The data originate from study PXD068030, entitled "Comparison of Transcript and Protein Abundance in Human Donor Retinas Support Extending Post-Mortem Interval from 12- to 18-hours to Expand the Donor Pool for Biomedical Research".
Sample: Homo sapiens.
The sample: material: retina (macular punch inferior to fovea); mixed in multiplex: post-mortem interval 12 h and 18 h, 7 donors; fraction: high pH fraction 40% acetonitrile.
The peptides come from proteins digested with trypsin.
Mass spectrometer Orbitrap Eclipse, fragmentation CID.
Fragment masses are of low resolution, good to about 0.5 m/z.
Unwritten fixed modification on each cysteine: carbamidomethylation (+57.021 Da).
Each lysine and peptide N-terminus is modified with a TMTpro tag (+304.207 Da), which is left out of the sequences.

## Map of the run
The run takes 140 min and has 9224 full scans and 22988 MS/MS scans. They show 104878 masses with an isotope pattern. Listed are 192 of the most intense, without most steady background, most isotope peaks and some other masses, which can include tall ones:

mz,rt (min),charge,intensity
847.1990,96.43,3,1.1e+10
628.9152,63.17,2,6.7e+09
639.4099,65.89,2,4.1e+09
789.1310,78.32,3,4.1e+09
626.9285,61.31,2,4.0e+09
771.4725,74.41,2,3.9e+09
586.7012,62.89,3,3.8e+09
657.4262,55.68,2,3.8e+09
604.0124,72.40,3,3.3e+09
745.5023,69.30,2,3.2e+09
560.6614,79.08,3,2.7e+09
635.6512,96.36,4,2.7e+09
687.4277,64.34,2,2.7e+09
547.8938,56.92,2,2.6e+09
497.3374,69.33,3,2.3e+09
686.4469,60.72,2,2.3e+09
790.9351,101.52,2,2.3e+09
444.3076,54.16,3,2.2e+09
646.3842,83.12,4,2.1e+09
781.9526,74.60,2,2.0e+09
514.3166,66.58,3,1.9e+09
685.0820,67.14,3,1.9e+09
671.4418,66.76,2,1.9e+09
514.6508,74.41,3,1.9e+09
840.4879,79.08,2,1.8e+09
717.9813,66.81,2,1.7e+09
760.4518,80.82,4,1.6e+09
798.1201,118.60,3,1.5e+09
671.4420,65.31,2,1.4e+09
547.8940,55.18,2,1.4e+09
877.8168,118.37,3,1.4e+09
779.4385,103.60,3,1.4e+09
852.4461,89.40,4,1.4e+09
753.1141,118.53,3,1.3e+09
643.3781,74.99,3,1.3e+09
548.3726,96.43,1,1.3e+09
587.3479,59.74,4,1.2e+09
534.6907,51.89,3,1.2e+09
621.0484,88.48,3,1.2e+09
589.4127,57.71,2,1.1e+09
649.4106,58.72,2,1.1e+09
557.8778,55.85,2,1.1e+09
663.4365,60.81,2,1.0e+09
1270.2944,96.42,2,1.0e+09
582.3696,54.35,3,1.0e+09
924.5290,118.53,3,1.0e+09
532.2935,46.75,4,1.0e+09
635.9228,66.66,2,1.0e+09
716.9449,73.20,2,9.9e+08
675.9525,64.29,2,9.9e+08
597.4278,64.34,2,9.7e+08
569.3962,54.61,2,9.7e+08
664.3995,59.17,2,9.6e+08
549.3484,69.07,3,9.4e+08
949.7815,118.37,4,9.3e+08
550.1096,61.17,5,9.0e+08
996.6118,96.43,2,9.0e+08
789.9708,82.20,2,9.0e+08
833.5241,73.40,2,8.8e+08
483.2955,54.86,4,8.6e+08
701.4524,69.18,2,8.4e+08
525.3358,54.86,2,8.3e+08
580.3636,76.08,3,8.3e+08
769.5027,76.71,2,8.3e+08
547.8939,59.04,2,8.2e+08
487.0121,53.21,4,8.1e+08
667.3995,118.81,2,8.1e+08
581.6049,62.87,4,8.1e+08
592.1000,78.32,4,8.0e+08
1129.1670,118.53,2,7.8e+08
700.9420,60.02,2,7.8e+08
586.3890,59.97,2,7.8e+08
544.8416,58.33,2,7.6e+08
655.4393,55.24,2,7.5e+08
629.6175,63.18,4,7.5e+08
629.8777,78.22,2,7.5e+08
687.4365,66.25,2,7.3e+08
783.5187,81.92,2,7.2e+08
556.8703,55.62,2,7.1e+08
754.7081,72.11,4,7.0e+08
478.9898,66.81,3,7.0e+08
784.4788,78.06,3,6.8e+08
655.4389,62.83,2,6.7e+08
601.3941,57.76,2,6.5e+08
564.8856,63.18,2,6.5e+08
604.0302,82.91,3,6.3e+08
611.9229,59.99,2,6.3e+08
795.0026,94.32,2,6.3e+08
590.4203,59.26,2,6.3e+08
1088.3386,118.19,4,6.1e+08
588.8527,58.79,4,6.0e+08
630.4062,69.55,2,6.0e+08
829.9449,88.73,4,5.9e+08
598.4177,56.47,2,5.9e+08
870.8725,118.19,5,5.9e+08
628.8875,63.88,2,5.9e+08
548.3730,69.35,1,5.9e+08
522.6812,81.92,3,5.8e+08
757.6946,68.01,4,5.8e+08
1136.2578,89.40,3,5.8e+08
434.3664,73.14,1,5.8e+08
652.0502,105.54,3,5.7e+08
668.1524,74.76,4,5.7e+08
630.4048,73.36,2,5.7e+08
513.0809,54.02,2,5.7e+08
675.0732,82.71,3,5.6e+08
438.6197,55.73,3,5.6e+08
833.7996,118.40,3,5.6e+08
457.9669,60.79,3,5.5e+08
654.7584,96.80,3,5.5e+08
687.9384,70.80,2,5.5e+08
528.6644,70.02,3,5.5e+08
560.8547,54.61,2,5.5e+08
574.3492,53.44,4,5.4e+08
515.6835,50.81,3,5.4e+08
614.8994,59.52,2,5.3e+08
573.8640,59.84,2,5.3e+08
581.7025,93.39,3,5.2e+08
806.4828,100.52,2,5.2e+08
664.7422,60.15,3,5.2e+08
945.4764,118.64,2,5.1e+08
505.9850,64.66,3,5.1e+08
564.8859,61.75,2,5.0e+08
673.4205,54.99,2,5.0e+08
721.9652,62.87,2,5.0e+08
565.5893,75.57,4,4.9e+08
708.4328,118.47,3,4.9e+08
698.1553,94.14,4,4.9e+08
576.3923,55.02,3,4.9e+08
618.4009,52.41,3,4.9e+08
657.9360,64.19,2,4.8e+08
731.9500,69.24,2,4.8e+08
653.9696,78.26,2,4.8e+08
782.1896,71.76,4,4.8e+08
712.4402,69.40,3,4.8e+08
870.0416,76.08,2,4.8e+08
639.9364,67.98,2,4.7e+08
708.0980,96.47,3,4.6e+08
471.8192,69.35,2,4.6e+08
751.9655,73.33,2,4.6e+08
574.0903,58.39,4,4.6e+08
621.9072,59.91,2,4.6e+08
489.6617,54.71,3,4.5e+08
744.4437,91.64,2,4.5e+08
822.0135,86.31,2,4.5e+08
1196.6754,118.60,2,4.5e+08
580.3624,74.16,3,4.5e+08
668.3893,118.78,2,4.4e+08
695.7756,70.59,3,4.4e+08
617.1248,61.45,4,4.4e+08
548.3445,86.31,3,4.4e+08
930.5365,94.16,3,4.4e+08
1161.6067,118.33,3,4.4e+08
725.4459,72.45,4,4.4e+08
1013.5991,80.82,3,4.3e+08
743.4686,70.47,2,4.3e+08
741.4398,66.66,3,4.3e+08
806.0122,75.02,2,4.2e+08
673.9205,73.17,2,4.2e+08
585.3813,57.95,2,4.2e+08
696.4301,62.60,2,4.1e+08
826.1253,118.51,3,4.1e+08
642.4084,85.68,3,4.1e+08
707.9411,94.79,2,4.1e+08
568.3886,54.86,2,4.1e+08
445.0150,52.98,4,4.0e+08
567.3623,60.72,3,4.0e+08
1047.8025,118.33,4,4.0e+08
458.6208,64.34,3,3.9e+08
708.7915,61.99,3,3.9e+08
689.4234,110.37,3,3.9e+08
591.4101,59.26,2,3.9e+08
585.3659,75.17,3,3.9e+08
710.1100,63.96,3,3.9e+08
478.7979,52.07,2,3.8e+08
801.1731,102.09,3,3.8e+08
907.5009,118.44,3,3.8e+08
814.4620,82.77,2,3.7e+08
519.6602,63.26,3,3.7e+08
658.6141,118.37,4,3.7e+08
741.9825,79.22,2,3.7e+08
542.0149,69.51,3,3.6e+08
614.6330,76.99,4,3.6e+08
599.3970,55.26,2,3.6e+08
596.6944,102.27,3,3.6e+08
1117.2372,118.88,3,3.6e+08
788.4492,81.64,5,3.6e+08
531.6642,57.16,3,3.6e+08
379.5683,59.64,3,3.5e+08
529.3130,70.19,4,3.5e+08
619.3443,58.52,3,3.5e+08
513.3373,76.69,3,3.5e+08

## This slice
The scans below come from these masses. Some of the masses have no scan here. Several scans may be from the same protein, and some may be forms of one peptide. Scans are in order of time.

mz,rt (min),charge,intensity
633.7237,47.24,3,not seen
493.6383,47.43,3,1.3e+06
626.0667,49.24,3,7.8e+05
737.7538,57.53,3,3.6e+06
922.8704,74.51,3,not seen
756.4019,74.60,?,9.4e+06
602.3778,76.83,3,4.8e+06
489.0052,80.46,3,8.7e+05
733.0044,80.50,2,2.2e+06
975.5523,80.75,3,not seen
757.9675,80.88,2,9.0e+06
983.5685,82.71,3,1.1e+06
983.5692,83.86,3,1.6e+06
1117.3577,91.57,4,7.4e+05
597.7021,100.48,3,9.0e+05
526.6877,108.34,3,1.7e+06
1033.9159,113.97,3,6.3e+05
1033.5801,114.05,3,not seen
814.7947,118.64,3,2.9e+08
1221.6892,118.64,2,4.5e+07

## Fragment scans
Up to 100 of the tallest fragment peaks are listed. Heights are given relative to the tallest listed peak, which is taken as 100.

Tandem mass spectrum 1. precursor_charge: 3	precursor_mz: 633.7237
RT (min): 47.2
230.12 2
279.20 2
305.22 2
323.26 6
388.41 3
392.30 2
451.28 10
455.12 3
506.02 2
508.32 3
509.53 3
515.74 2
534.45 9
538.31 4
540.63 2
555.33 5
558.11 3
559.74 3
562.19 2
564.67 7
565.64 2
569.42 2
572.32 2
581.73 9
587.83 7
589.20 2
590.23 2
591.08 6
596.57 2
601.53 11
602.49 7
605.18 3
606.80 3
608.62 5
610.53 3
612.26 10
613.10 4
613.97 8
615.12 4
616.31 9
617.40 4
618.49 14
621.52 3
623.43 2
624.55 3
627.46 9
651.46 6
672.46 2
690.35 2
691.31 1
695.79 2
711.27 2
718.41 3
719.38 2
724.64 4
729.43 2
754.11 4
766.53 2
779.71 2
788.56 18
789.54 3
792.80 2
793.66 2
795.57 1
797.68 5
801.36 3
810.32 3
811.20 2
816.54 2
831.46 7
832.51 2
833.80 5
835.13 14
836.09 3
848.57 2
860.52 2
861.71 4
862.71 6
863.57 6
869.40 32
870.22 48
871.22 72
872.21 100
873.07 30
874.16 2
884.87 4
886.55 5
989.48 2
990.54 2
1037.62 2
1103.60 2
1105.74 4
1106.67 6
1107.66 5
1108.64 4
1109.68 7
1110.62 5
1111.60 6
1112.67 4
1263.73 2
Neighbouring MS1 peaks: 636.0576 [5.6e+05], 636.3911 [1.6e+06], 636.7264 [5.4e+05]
Candidate peptides: not identified

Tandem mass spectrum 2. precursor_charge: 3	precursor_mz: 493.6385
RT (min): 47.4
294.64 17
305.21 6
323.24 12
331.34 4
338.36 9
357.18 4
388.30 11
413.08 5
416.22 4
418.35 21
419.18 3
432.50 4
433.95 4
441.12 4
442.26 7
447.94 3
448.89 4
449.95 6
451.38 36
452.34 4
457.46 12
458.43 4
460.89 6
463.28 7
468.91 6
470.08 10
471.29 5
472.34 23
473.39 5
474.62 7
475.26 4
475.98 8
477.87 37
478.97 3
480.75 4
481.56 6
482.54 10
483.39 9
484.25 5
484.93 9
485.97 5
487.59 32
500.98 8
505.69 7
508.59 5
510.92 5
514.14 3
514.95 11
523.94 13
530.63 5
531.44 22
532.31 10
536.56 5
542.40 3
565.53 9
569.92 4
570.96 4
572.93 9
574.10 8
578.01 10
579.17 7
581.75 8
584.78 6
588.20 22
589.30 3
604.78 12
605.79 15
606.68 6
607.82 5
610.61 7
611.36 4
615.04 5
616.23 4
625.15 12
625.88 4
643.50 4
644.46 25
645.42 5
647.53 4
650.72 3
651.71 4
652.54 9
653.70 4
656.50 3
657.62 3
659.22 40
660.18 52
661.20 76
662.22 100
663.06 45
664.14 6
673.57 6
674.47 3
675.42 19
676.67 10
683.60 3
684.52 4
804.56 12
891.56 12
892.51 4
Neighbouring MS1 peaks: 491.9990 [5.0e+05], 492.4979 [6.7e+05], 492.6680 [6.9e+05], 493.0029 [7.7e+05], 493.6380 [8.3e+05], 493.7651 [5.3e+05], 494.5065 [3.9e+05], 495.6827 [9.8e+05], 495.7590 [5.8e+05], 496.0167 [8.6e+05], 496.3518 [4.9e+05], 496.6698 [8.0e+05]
Candidate peptides:
  LLICSHK 0.95
Ions assigned:
- 451.38: y1
- 675.42: y3
- 338.36: y3^2+
- 644.46: b3
- 804.56: b4
- 891.56: b5
- 514.95: b6^2+
- 418.35: b1 or y4^2+
- 531.44: b2 or y6^2+
- 487.59: precursor-18^3+
- 452.34: y1 isotope
- 645.42: b3 isotope
- 892.51: b5 isotope

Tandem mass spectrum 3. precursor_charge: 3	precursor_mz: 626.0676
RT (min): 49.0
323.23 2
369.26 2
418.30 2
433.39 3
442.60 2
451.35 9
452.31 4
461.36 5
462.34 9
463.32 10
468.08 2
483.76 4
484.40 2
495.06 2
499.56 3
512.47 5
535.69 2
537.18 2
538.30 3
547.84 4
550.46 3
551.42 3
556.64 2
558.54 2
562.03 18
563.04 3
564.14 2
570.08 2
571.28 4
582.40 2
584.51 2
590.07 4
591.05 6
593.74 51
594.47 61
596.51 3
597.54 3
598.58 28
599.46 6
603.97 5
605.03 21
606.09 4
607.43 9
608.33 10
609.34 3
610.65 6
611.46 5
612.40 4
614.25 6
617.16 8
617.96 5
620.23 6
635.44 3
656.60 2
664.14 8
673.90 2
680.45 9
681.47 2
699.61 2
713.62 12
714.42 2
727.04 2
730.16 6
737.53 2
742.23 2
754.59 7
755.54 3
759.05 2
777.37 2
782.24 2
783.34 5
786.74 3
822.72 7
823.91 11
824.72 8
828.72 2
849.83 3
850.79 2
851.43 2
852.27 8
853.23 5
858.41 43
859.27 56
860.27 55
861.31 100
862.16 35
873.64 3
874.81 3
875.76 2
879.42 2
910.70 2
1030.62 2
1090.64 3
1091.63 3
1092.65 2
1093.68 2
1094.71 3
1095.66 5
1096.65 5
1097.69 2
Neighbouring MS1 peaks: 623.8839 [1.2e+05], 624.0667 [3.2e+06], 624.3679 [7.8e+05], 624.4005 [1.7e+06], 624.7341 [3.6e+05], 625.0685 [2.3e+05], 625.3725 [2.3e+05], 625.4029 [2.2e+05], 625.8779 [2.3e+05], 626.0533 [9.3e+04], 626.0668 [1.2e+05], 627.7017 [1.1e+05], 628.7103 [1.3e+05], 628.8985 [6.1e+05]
Candidate peptides:
  KQTGVFGVK 0.75
Ions assigned:
- 451.35: y1
- 550.46: y2
- 607.43: y3
- 754.59: y4
- 562.03: b5^2+
- 664.14: b7^2+
- 713.62: b8^2+
- 755.54: y4 isotope

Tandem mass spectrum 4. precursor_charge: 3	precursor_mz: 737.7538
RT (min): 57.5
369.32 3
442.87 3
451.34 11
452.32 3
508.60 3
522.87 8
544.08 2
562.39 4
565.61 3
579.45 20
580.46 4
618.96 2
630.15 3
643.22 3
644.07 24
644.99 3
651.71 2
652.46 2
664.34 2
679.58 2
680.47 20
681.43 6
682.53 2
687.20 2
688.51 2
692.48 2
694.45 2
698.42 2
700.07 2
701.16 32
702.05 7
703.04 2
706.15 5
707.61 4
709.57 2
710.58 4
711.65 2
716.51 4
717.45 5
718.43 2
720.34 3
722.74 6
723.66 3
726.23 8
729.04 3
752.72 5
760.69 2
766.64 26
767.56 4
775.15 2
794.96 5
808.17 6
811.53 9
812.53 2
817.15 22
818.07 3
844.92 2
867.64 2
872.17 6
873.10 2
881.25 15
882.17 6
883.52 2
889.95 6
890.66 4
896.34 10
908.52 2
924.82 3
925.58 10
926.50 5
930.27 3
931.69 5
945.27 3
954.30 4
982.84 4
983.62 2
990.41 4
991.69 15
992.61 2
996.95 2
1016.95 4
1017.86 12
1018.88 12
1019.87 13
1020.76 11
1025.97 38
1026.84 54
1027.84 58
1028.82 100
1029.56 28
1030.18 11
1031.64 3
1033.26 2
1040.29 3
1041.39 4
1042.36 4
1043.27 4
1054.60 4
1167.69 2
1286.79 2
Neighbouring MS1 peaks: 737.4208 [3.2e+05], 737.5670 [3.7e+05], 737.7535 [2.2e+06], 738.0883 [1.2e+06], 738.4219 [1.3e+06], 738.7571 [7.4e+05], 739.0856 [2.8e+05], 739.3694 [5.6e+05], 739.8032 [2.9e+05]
Candidate peptides:
  KFCLENMTQK 0.99
Ions assigned:
- 451.34: y1
- 579.45: y2
- 680.47: y3
- 811.53: y4
- 925.58: y5
- 1054.60: y6
- 1167.69: y7
- 664.34: y8^2+
- 1286.79: b5
- 644.07: b5^2+
- 701.16: b6^2+
- 766.64: b7^2+
- 817.15: b8^2+
- 881.25: b9^2+
- 562.39: y2-17
- 867.64: b2-17
- 452.32: y1 isotope
- 580.46: y2 isotope
- 681.43: y3 isotope
- 812.53: y4 isotope
- 926.50: y5 isotope

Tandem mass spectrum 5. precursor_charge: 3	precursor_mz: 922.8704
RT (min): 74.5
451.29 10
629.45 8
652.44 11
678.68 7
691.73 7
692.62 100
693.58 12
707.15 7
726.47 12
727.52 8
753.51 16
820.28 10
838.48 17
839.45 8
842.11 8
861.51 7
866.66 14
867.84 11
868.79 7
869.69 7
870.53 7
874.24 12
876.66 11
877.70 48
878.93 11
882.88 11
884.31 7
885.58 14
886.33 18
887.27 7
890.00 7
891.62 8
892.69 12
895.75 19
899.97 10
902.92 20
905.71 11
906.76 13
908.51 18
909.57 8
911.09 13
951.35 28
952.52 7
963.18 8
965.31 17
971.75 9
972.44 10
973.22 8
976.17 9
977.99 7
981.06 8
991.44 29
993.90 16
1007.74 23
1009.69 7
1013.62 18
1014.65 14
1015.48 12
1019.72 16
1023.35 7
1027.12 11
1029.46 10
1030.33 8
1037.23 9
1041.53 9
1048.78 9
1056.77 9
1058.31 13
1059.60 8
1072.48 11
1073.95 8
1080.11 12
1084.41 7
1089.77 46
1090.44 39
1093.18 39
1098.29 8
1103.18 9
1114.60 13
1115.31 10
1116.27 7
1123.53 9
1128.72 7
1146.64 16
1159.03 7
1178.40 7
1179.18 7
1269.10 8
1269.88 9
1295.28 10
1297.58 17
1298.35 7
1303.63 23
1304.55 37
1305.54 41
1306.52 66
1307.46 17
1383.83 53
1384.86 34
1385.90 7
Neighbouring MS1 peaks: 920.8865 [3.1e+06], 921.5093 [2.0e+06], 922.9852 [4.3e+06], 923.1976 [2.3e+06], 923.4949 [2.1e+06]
Candidate peptides:
  SMTTILKPSADFLTSNK 0.99
Ions assigned:
- 451.29: y1
- 652.44: y3
- 753.51: y4
- 866.66: y5
- 1013.62: y6
- 1128.72: y7
- 908.51: y11^2+
- 965.31: y12^2+
- 1072.48: y14^2+
- 838.48: b5
- 820.28: b10^2+
- 877.70: b11^2+
- 951.35: b12^2+
- 1007.74: b13^2+
- 1058.31: b14^2+
- 1179.18: y16-18^2+
- 692.62: y10^2+ or b7^2+
- 1383.83: b7 or y10
- 839.45: b5 isotope
- 1014.65: y6 isotope

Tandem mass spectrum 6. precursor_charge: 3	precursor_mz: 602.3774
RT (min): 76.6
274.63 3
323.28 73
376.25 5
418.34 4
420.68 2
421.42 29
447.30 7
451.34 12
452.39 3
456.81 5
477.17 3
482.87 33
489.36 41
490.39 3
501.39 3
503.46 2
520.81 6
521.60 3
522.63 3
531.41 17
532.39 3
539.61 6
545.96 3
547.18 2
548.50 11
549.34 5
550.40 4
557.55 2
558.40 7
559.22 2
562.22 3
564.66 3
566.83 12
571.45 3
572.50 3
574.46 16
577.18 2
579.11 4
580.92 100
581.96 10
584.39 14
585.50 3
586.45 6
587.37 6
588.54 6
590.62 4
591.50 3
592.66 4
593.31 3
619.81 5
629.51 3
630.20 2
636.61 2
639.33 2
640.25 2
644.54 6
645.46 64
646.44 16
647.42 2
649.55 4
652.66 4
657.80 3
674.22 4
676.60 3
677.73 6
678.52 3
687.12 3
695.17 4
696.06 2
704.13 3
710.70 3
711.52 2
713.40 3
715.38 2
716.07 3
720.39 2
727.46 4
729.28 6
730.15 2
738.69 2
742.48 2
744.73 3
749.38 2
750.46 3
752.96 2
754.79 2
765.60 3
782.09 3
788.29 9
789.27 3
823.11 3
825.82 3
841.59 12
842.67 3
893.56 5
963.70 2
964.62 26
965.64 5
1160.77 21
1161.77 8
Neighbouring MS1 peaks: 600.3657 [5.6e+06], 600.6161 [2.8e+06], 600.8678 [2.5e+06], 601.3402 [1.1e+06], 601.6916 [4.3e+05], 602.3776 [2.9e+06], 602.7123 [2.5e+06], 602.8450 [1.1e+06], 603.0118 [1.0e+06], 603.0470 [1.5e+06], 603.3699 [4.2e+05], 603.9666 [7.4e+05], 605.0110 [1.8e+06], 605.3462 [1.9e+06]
Candidate peptides:
  LFSLQAPVPPK 0.99
Ions assigned:
- 451.34: y1
- 548.50: y2
- 645.46: y3
- 323.28: y3^2+
- 841.59: y5
- 421.42: y5^2+
- 418.34: b1
- 765.60: b4
- 893.56: b5
- 964.62: b6
- 482.87: b6^2+
- 1160.77: b8
- 580.92: b8^2+
- 531.41: b7^2+ or y2-17
- 452.39: y1 isotope
- 549.34: y2 isotope
- 646.44: y3 isotope
- 842.67: y5 isotope
- 965.64: b6 isotope
- 1161.77: b8 isotope

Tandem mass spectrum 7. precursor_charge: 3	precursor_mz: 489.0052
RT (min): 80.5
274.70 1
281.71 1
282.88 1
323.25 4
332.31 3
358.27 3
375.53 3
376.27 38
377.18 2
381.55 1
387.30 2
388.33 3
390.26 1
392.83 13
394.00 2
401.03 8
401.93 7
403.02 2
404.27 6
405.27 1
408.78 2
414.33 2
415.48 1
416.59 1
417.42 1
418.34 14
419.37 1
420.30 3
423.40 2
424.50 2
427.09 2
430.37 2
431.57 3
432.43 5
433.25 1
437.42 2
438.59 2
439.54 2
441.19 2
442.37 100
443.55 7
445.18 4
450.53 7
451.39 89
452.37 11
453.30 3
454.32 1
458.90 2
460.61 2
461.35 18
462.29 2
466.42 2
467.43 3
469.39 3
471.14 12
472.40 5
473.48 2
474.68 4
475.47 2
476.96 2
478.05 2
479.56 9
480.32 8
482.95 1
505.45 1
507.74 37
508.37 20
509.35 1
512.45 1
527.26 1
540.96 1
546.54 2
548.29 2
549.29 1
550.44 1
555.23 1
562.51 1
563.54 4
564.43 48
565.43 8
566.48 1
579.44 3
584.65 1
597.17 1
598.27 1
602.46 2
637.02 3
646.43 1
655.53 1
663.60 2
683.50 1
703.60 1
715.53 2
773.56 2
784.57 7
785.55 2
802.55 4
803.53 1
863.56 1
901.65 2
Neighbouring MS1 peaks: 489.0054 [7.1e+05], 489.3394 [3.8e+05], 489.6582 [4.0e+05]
Candidate peptides:
  LIAISVLK 0.99
Ions assigned:
- 451.39: y1
- 564.43: y2
- 432.43: y5^2+
- 418.34: b1
- 802.55: b5
- 901.65: b6
- 507.74: b7^2+
- 784.57: b5-18
- 392.83: b5-18^2+
- 442.37: b6-18^2+
- 419.37: b1 isotope
- 452.37: y1 isotope
- 565.43: y2 isotope
- 785.55: b5-18 isotope
- 803.53: b5 isotope

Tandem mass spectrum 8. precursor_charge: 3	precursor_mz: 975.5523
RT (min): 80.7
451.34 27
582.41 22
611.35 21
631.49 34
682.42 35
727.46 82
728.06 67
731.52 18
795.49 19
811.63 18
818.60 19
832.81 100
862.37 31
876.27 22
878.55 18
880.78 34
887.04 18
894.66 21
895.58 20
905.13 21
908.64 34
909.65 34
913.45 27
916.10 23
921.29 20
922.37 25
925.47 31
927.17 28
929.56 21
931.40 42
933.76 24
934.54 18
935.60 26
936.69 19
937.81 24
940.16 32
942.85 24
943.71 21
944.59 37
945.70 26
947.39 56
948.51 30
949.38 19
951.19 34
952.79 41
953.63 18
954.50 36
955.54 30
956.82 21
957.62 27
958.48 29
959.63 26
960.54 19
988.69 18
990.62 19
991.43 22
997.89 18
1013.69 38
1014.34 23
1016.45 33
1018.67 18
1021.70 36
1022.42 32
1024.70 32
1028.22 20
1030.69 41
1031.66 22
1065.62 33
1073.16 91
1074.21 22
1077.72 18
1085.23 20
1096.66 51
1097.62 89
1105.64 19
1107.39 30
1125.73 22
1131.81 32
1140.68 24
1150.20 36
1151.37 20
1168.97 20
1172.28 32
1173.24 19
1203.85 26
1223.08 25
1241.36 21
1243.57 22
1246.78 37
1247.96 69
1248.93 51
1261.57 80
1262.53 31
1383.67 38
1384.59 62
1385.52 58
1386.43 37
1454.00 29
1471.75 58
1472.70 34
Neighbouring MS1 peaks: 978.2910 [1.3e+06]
Candidate peptides:
  VDYIIIKPLPGYSCDMK 0.99
Ions assigned:
- 451.34: y1
- 582.41: y2
- 944.59: y5
- 631.49: y8^2+
- 1471.75: y10
- 952.79: y11^2+
- 1065.62: y13^2+
- 1203.85: y15^2+
- 682.42: b3
- 795.49: b4
- 908.64: b5
- 1021.70: b6
- 1454.00: b7
- 832.81: b9^2+
- 991.43: b12^2+
- 1172.28: b15^2+
- 1105.64: b14-18^2+
- 1261.57: y8 or y16^2+
- 945.70: y5 isotope
- 1472.70: y10 isotope

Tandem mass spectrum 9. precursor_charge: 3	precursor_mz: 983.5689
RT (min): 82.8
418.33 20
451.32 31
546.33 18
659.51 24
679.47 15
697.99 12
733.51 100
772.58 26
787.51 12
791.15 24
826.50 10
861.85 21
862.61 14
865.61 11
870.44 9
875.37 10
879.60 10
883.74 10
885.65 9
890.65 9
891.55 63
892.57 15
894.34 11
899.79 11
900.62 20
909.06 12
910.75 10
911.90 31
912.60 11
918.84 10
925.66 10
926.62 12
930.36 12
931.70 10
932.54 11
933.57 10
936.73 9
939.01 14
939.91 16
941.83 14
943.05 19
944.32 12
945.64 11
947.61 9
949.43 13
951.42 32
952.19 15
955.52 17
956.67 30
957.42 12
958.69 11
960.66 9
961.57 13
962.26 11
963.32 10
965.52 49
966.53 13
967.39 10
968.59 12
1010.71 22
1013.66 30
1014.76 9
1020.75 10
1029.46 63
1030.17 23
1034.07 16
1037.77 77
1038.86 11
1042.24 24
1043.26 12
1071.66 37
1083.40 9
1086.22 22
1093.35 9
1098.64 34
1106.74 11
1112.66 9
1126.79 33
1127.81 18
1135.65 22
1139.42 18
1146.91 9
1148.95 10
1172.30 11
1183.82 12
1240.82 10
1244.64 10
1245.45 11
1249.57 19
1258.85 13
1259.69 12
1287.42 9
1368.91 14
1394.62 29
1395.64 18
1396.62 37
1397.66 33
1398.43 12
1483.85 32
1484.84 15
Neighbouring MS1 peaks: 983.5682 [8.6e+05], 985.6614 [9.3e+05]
Candidate peptides:
  ATFYLLIGNAN[+0.9840]AAKPDLDK 0.98
Ions assigned:
- 451.32: y1
- 679.47: y3
- 891.55: y5
- 791.15: y9^2+
- 826.50: y10^2+
- 883.74: y11^2+
- 911.90: y12^2+
- 968.59: y13^2+
- 1287.42: y18^2+
- 787.51: b4
- 900.62: b5
- 1013.66: b6
- 1126.79: b7
- 1368.91: b10
- 1483.85: b11
- 1029.46: b14^2+
- 1135.65: b16^2+
- 733.51: y8^2+ or b11-18^2+
- 892.57: y5 isotope
- 1014.76: b6 isotope
- 1127.81: b7 isotope
- 1484.84: b11 isotope

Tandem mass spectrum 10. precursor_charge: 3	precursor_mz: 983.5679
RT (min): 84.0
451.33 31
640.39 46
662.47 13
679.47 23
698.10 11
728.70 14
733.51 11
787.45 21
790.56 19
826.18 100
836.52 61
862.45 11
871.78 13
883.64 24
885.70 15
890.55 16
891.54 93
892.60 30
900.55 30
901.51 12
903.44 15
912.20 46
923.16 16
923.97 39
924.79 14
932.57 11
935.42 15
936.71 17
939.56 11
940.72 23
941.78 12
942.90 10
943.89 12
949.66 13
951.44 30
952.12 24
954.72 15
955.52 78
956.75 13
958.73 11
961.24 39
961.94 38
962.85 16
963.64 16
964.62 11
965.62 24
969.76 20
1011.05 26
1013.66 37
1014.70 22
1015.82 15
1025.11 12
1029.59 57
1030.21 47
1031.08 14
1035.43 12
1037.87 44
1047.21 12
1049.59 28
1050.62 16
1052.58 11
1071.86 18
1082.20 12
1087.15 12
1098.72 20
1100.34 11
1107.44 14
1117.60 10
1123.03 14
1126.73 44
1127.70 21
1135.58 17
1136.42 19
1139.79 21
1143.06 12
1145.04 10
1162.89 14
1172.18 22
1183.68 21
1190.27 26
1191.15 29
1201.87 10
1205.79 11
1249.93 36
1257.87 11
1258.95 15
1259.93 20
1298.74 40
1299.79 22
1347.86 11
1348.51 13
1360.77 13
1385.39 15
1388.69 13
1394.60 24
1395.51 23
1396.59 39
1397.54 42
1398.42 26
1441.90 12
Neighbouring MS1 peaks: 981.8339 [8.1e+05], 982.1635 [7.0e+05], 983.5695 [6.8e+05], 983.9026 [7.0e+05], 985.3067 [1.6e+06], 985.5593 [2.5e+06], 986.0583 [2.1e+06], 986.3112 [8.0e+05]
Same precursor as scan 9. A modification may sit on another residue here, which would move the fragments between the two sites. Shared peaks include that scan's b14^2+, b16^2+, y1, y3, y5, y10^2+, y11^2+ and y12^2+.
Candidate peptides:
  ATFYLLIGN[+0.9840]ANAAKPDLDK 0.95
Ions assigned:
- 451.33: y1
- 679.47: y3
- 891.54: y5
- 698.10: y7^2+
- 790.56: y9^2+
- 826.18: y10^2+
- 883.64: y11^2+
- 912.20: y12^2+
- 1025.11: y14^2+
- 787.45: b4
- 900.55: b5
- 1013.66: b6
- 1126.73: b7
- 1298.74: b9
- 1029.59: b14^2+
- 1135.58: b16^2+
- 1249.93: b18^2+
- 1098.72: a7
- 662.47: y3-17 or y6^2+
- 733.51: y8^2+ or b11-18^2+
- 892.60: y5 isotope
- 901.51: b5 isotope
- 1014.70: b6 isotope
- 1127.70: b7 isotope
- 1299.79: b9 isotope

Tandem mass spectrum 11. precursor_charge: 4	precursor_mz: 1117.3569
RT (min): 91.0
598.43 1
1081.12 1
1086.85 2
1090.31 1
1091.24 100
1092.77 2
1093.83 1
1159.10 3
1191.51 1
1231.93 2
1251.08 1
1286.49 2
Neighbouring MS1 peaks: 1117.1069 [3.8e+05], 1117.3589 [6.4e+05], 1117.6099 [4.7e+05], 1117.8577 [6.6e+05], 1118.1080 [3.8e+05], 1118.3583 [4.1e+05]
Candidate peptides:
  AVEEDSRVFSAYQDCIQLQLQLNLAHNAVQRLK with an M+1 precursor 0.55
Ions assigned:
- 1091.24: b7

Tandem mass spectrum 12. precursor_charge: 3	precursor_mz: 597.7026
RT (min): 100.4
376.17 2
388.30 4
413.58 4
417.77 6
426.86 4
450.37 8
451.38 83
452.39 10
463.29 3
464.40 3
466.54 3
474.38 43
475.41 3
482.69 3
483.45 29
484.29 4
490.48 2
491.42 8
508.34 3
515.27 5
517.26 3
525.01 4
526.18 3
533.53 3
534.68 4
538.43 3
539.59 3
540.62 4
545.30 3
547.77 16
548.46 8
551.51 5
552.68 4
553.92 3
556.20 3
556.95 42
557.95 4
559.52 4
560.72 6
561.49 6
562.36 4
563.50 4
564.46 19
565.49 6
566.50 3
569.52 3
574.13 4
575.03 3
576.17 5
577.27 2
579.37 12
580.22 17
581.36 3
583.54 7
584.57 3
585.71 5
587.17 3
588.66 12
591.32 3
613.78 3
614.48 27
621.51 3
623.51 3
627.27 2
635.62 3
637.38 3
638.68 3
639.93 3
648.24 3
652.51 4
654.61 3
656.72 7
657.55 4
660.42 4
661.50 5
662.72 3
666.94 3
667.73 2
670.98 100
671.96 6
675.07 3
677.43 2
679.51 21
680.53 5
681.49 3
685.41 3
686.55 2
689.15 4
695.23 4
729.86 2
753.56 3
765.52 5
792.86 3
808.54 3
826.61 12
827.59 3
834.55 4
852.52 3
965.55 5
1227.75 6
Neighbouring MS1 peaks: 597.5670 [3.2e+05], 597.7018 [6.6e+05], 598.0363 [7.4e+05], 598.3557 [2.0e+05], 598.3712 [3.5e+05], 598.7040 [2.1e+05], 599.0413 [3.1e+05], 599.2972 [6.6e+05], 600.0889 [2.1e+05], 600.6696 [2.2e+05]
Candidate peptides:
  FVTLSLFDIK 0.99
Ions assigned:
- 451.38: y1
- 564.46: y2
- 679.51: y3
- 826.61: y4
- 551.51: b2
- 652.51: b3
- 765.52: b4
- 852.52: b5
- 483.45: b6^2+
- 556.95: b7^2+
- 1227.75: b8
- 614.48: b8^2+
- 808.54: y4-18
- 474.38: b6-18^2+
- 547.77: b7-18^2+
- 565.49: y2 isotope
- 680.53: y3 isotope
- 827.59: y4 isotope

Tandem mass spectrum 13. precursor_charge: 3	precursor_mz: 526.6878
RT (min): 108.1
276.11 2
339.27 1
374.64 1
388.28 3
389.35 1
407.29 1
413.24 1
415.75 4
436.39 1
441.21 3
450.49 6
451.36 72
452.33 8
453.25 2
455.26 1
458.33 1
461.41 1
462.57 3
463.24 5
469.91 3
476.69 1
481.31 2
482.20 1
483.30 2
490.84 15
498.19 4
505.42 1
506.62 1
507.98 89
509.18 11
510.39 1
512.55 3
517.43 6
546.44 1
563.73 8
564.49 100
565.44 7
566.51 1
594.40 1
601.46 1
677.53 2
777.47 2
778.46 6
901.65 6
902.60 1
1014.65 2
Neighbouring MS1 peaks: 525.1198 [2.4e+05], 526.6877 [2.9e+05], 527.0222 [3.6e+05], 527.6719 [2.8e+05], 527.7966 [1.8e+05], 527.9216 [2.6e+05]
Candidate peptides:
  RRGVGAIIK 0.50
  LGLLEALLK 0.30
Ions assigned (best match):
- 451.36: y1
- 564.49: y2
- 677.53: y3
- 415.75: b5^2+
- 901.65: b6
- 507.98: b7^2+
- 452.33: y1 isotope
- 565.44: y2 isotope
- 902.60: b6 isotope

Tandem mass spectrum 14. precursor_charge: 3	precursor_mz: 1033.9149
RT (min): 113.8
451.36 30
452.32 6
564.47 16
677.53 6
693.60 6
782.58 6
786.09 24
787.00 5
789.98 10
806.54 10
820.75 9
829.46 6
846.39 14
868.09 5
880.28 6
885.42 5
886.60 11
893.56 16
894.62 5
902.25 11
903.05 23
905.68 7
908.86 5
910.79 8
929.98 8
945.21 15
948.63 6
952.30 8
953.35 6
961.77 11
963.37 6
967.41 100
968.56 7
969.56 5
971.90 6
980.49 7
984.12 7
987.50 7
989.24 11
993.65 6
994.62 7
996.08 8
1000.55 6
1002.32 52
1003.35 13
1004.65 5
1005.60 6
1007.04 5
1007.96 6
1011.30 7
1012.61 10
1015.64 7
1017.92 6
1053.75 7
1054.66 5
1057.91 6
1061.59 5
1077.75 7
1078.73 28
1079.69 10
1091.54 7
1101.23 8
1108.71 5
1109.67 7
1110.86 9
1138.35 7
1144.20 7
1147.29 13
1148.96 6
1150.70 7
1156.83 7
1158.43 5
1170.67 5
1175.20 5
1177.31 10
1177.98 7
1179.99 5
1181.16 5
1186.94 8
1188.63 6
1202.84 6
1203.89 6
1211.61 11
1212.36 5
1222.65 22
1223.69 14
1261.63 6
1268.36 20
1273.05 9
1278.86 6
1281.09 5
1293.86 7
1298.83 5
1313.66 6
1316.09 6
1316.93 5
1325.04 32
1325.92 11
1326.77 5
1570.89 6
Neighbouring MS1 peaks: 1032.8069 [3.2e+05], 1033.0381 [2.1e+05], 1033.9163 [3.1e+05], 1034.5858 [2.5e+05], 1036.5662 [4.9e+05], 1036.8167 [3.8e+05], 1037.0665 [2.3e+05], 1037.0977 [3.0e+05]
Candidate peptides:
  SYVGIATLIANYSYTVGQSELIK with an M+1 precursor 0.99
Ions assigned:
- 451.36: y1
- 564.47: y2
- 677.53: y3
- 806.54: y4
- 893.56: y5
- 1078.73: y7
- 1278.86: y9
- 846.39: y12^2+
- 1273.05: y21^2+
- 1109.67: b8
- 1222.65: b9
- 1293.86: b10
- 1570.89: b12
- 786.09: b12^2+
- 961.77: b15^2+
- 1147.29: b19^2+
- 1211.61: b20^2+
- 1268.36: b21^2+
- 1325.04: b22^2+
- 1004.65: y6-17
- 929.98: y14-18^2+
- 820.75: b13-18^2+
- 902.25: b14-18^2+
- 1002.32: b16-18^2+
- 452.32: y1 isotope
- 894.62: y5 isotope
- 1079.69: y7 isotope
- 1223.69: b9 isotope

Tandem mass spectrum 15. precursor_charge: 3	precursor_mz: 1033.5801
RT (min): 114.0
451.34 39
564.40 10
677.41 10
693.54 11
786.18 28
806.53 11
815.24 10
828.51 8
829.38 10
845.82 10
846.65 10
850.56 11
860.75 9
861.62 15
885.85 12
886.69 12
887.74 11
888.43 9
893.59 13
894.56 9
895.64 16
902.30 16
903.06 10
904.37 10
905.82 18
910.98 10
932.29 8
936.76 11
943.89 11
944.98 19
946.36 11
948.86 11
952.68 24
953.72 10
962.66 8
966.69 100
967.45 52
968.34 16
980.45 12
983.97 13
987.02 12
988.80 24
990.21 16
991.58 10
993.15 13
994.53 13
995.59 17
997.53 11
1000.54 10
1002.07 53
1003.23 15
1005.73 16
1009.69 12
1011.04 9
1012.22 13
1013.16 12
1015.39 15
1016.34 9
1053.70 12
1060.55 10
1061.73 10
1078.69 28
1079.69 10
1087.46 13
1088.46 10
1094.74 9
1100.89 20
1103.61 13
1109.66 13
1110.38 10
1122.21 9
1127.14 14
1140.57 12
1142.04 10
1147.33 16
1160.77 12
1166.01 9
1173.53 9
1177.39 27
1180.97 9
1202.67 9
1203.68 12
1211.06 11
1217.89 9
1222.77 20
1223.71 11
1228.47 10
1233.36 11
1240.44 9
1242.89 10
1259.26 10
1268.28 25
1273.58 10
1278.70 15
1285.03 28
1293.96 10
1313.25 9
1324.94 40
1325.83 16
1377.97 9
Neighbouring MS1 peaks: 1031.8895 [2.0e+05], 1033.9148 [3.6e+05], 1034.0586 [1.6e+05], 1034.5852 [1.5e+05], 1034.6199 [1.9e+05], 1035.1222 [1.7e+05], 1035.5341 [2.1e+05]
Candidate peptides:
  SYVGIATLIANYSYTVGQSELIK 0.99
Ions assigned:
- 451.34: y1
- 564.40: y2
- 677.41: y3
- 806.53: y4
- 893.59: y5
- 1078.69: y7
- 1278.70: y9
- 846.65: y12^2+
- 995.59: y15^2+
- 895.64: b6
- 1109.66: b8
- 1222.77: b9
- 786.18: b12^2+
- 910.98: b14^2+
- 1011.04: b16^2+
- 1103.61: b18^2+
- 1147.33: b19^2+
- 1268.28: b21^2+
- 1324.94: b22^2+
- 1002.07: b16-18^2+
- 894.56: y5 isotope
- 1079.69: y7 isotope
- 1223.71: b9 isotope

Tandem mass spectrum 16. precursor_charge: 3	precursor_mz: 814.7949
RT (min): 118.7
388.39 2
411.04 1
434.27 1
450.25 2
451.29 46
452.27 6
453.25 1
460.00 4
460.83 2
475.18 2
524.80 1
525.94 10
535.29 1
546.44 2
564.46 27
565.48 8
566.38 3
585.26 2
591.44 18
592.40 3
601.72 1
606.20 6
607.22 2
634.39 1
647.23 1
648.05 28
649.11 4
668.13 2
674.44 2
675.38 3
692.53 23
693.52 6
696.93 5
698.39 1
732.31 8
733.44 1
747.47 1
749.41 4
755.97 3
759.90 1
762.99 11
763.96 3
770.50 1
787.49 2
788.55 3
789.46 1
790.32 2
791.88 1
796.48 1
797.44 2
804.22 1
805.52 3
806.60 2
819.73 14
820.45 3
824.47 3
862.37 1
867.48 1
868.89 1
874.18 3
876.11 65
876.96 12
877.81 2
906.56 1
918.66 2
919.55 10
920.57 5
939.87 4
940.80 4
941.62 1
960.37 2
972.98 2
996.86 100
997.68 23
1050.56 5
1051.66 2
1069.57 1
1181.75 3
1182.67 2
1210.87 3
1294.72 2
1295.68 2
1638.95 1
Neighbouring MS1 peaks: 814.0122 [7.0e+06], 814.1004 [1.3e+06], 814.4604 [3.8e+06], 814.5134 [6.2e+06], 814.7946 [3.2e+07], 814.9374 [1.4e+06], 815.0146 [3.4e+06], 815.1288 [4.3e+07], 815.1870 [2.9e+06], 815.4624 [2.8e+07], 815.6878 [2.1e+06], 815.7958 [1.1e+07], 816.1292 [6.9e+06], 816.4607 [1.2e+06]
Candidate peptides:
  MVVDAVMMLDDLLQLK 0.99
Ions assigned:
- 451.29: y1
- 564.46: y2
- 692.53: y3
- 805.52: y4
- 918.66: y5
- 460.00: y5^2+
- 749.41: b4
- 820.45: b5
- 919.55: b6
- 1050.56: b7
- 525.94: b7^2+
- 1181.75: b8
- 591.44: b8^2+
- 1294.72: b9
- 648.05: b9^2+
- 819.73: b12^2+
- 876.11: b13^2+
- 996.86: b15^2+
- 675.38: y3-17
- 787.49: y4-18
- 788.55: y4-17
- 452.27: y1 isotope
- 565.48: y2 isotope
- 693.52: y3 isotope
- 789.46: y4-17 isotope
- 806.60: y4 isotope
- 920.57: b6 isotope
- 1051.66: b7 isotope
- 1182.67: b8 isotope
- 1295.68: b9 isotope

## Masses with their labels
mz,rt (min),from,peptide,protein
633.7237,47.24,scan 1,unknown,-
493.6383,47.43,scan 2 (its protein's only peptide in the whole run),LLICSHK,ZNFX1 (rests on one peptide)
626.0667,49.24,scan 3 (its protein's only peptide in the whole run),KQTGVFGVK (uncertain),"ABR (or a close relative), if the peptide is right (rests on one peptide)"
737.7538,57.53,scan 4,KFCLENMTQK,DST
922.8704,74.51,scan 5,SMTTILKPSADFLTSNK,DOCK9
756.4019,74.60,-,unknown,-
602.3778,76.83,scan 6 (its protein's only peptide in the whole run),LFSLQAPVPPK,ENGASE (rests on one peptide)
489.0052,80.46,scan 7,LIAISVLK,DOCK9
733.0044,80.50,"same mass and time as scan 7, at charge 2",LIAISVLK,DOCK9
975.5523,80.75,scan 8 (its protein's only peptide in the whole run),VDYIIIKPLPGYSCDMK,GPCPD1 (rests on one peptide)
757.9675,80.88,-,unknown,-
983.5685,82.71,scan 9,ATFYLLIGNAN[+0.9840]AAKPDLDK,TOMM70
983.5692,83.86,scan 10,ATFYLLIGN[+0.9840]ANAAKPDLDK,TOMM70
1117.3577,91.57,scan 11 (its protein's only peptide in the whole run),AVEEDSRVFSAYQDCIQLQLQLNLAHNAVQRLK with an M+1 precursor (uncertain),"BIRC6, if the peptide is right (rests on one peptide)"
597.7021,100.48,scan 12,FVTLSLFDIK,DOCK9
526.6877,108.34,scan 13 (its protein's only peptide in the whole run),RRGVGAIIK (uncertain),"RBM23, if the peptide is right (rests on one peptide)"
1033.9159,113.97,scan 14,SYVGIATLIANYSYTVGQSELIK with an M+1 precursor,HUWE1
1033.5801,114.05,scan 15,SYVGIATLIANYSYTVGQSELIK,HUWE1
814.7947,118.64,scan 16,MVVDAVMMLDDLLQLK,CCT7
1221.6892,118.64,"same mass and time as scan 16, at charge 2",MVVDAVMMLDDLLQLK,CCT7

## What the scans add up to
- Scans 5, 7 and 12: 3 peptides of Dedicator of cytokinesis protein 9 (DOCK9, Q9BZ29). These scans cover residues 398-407, 939-955 and 1134-1141 of its 2069 residues.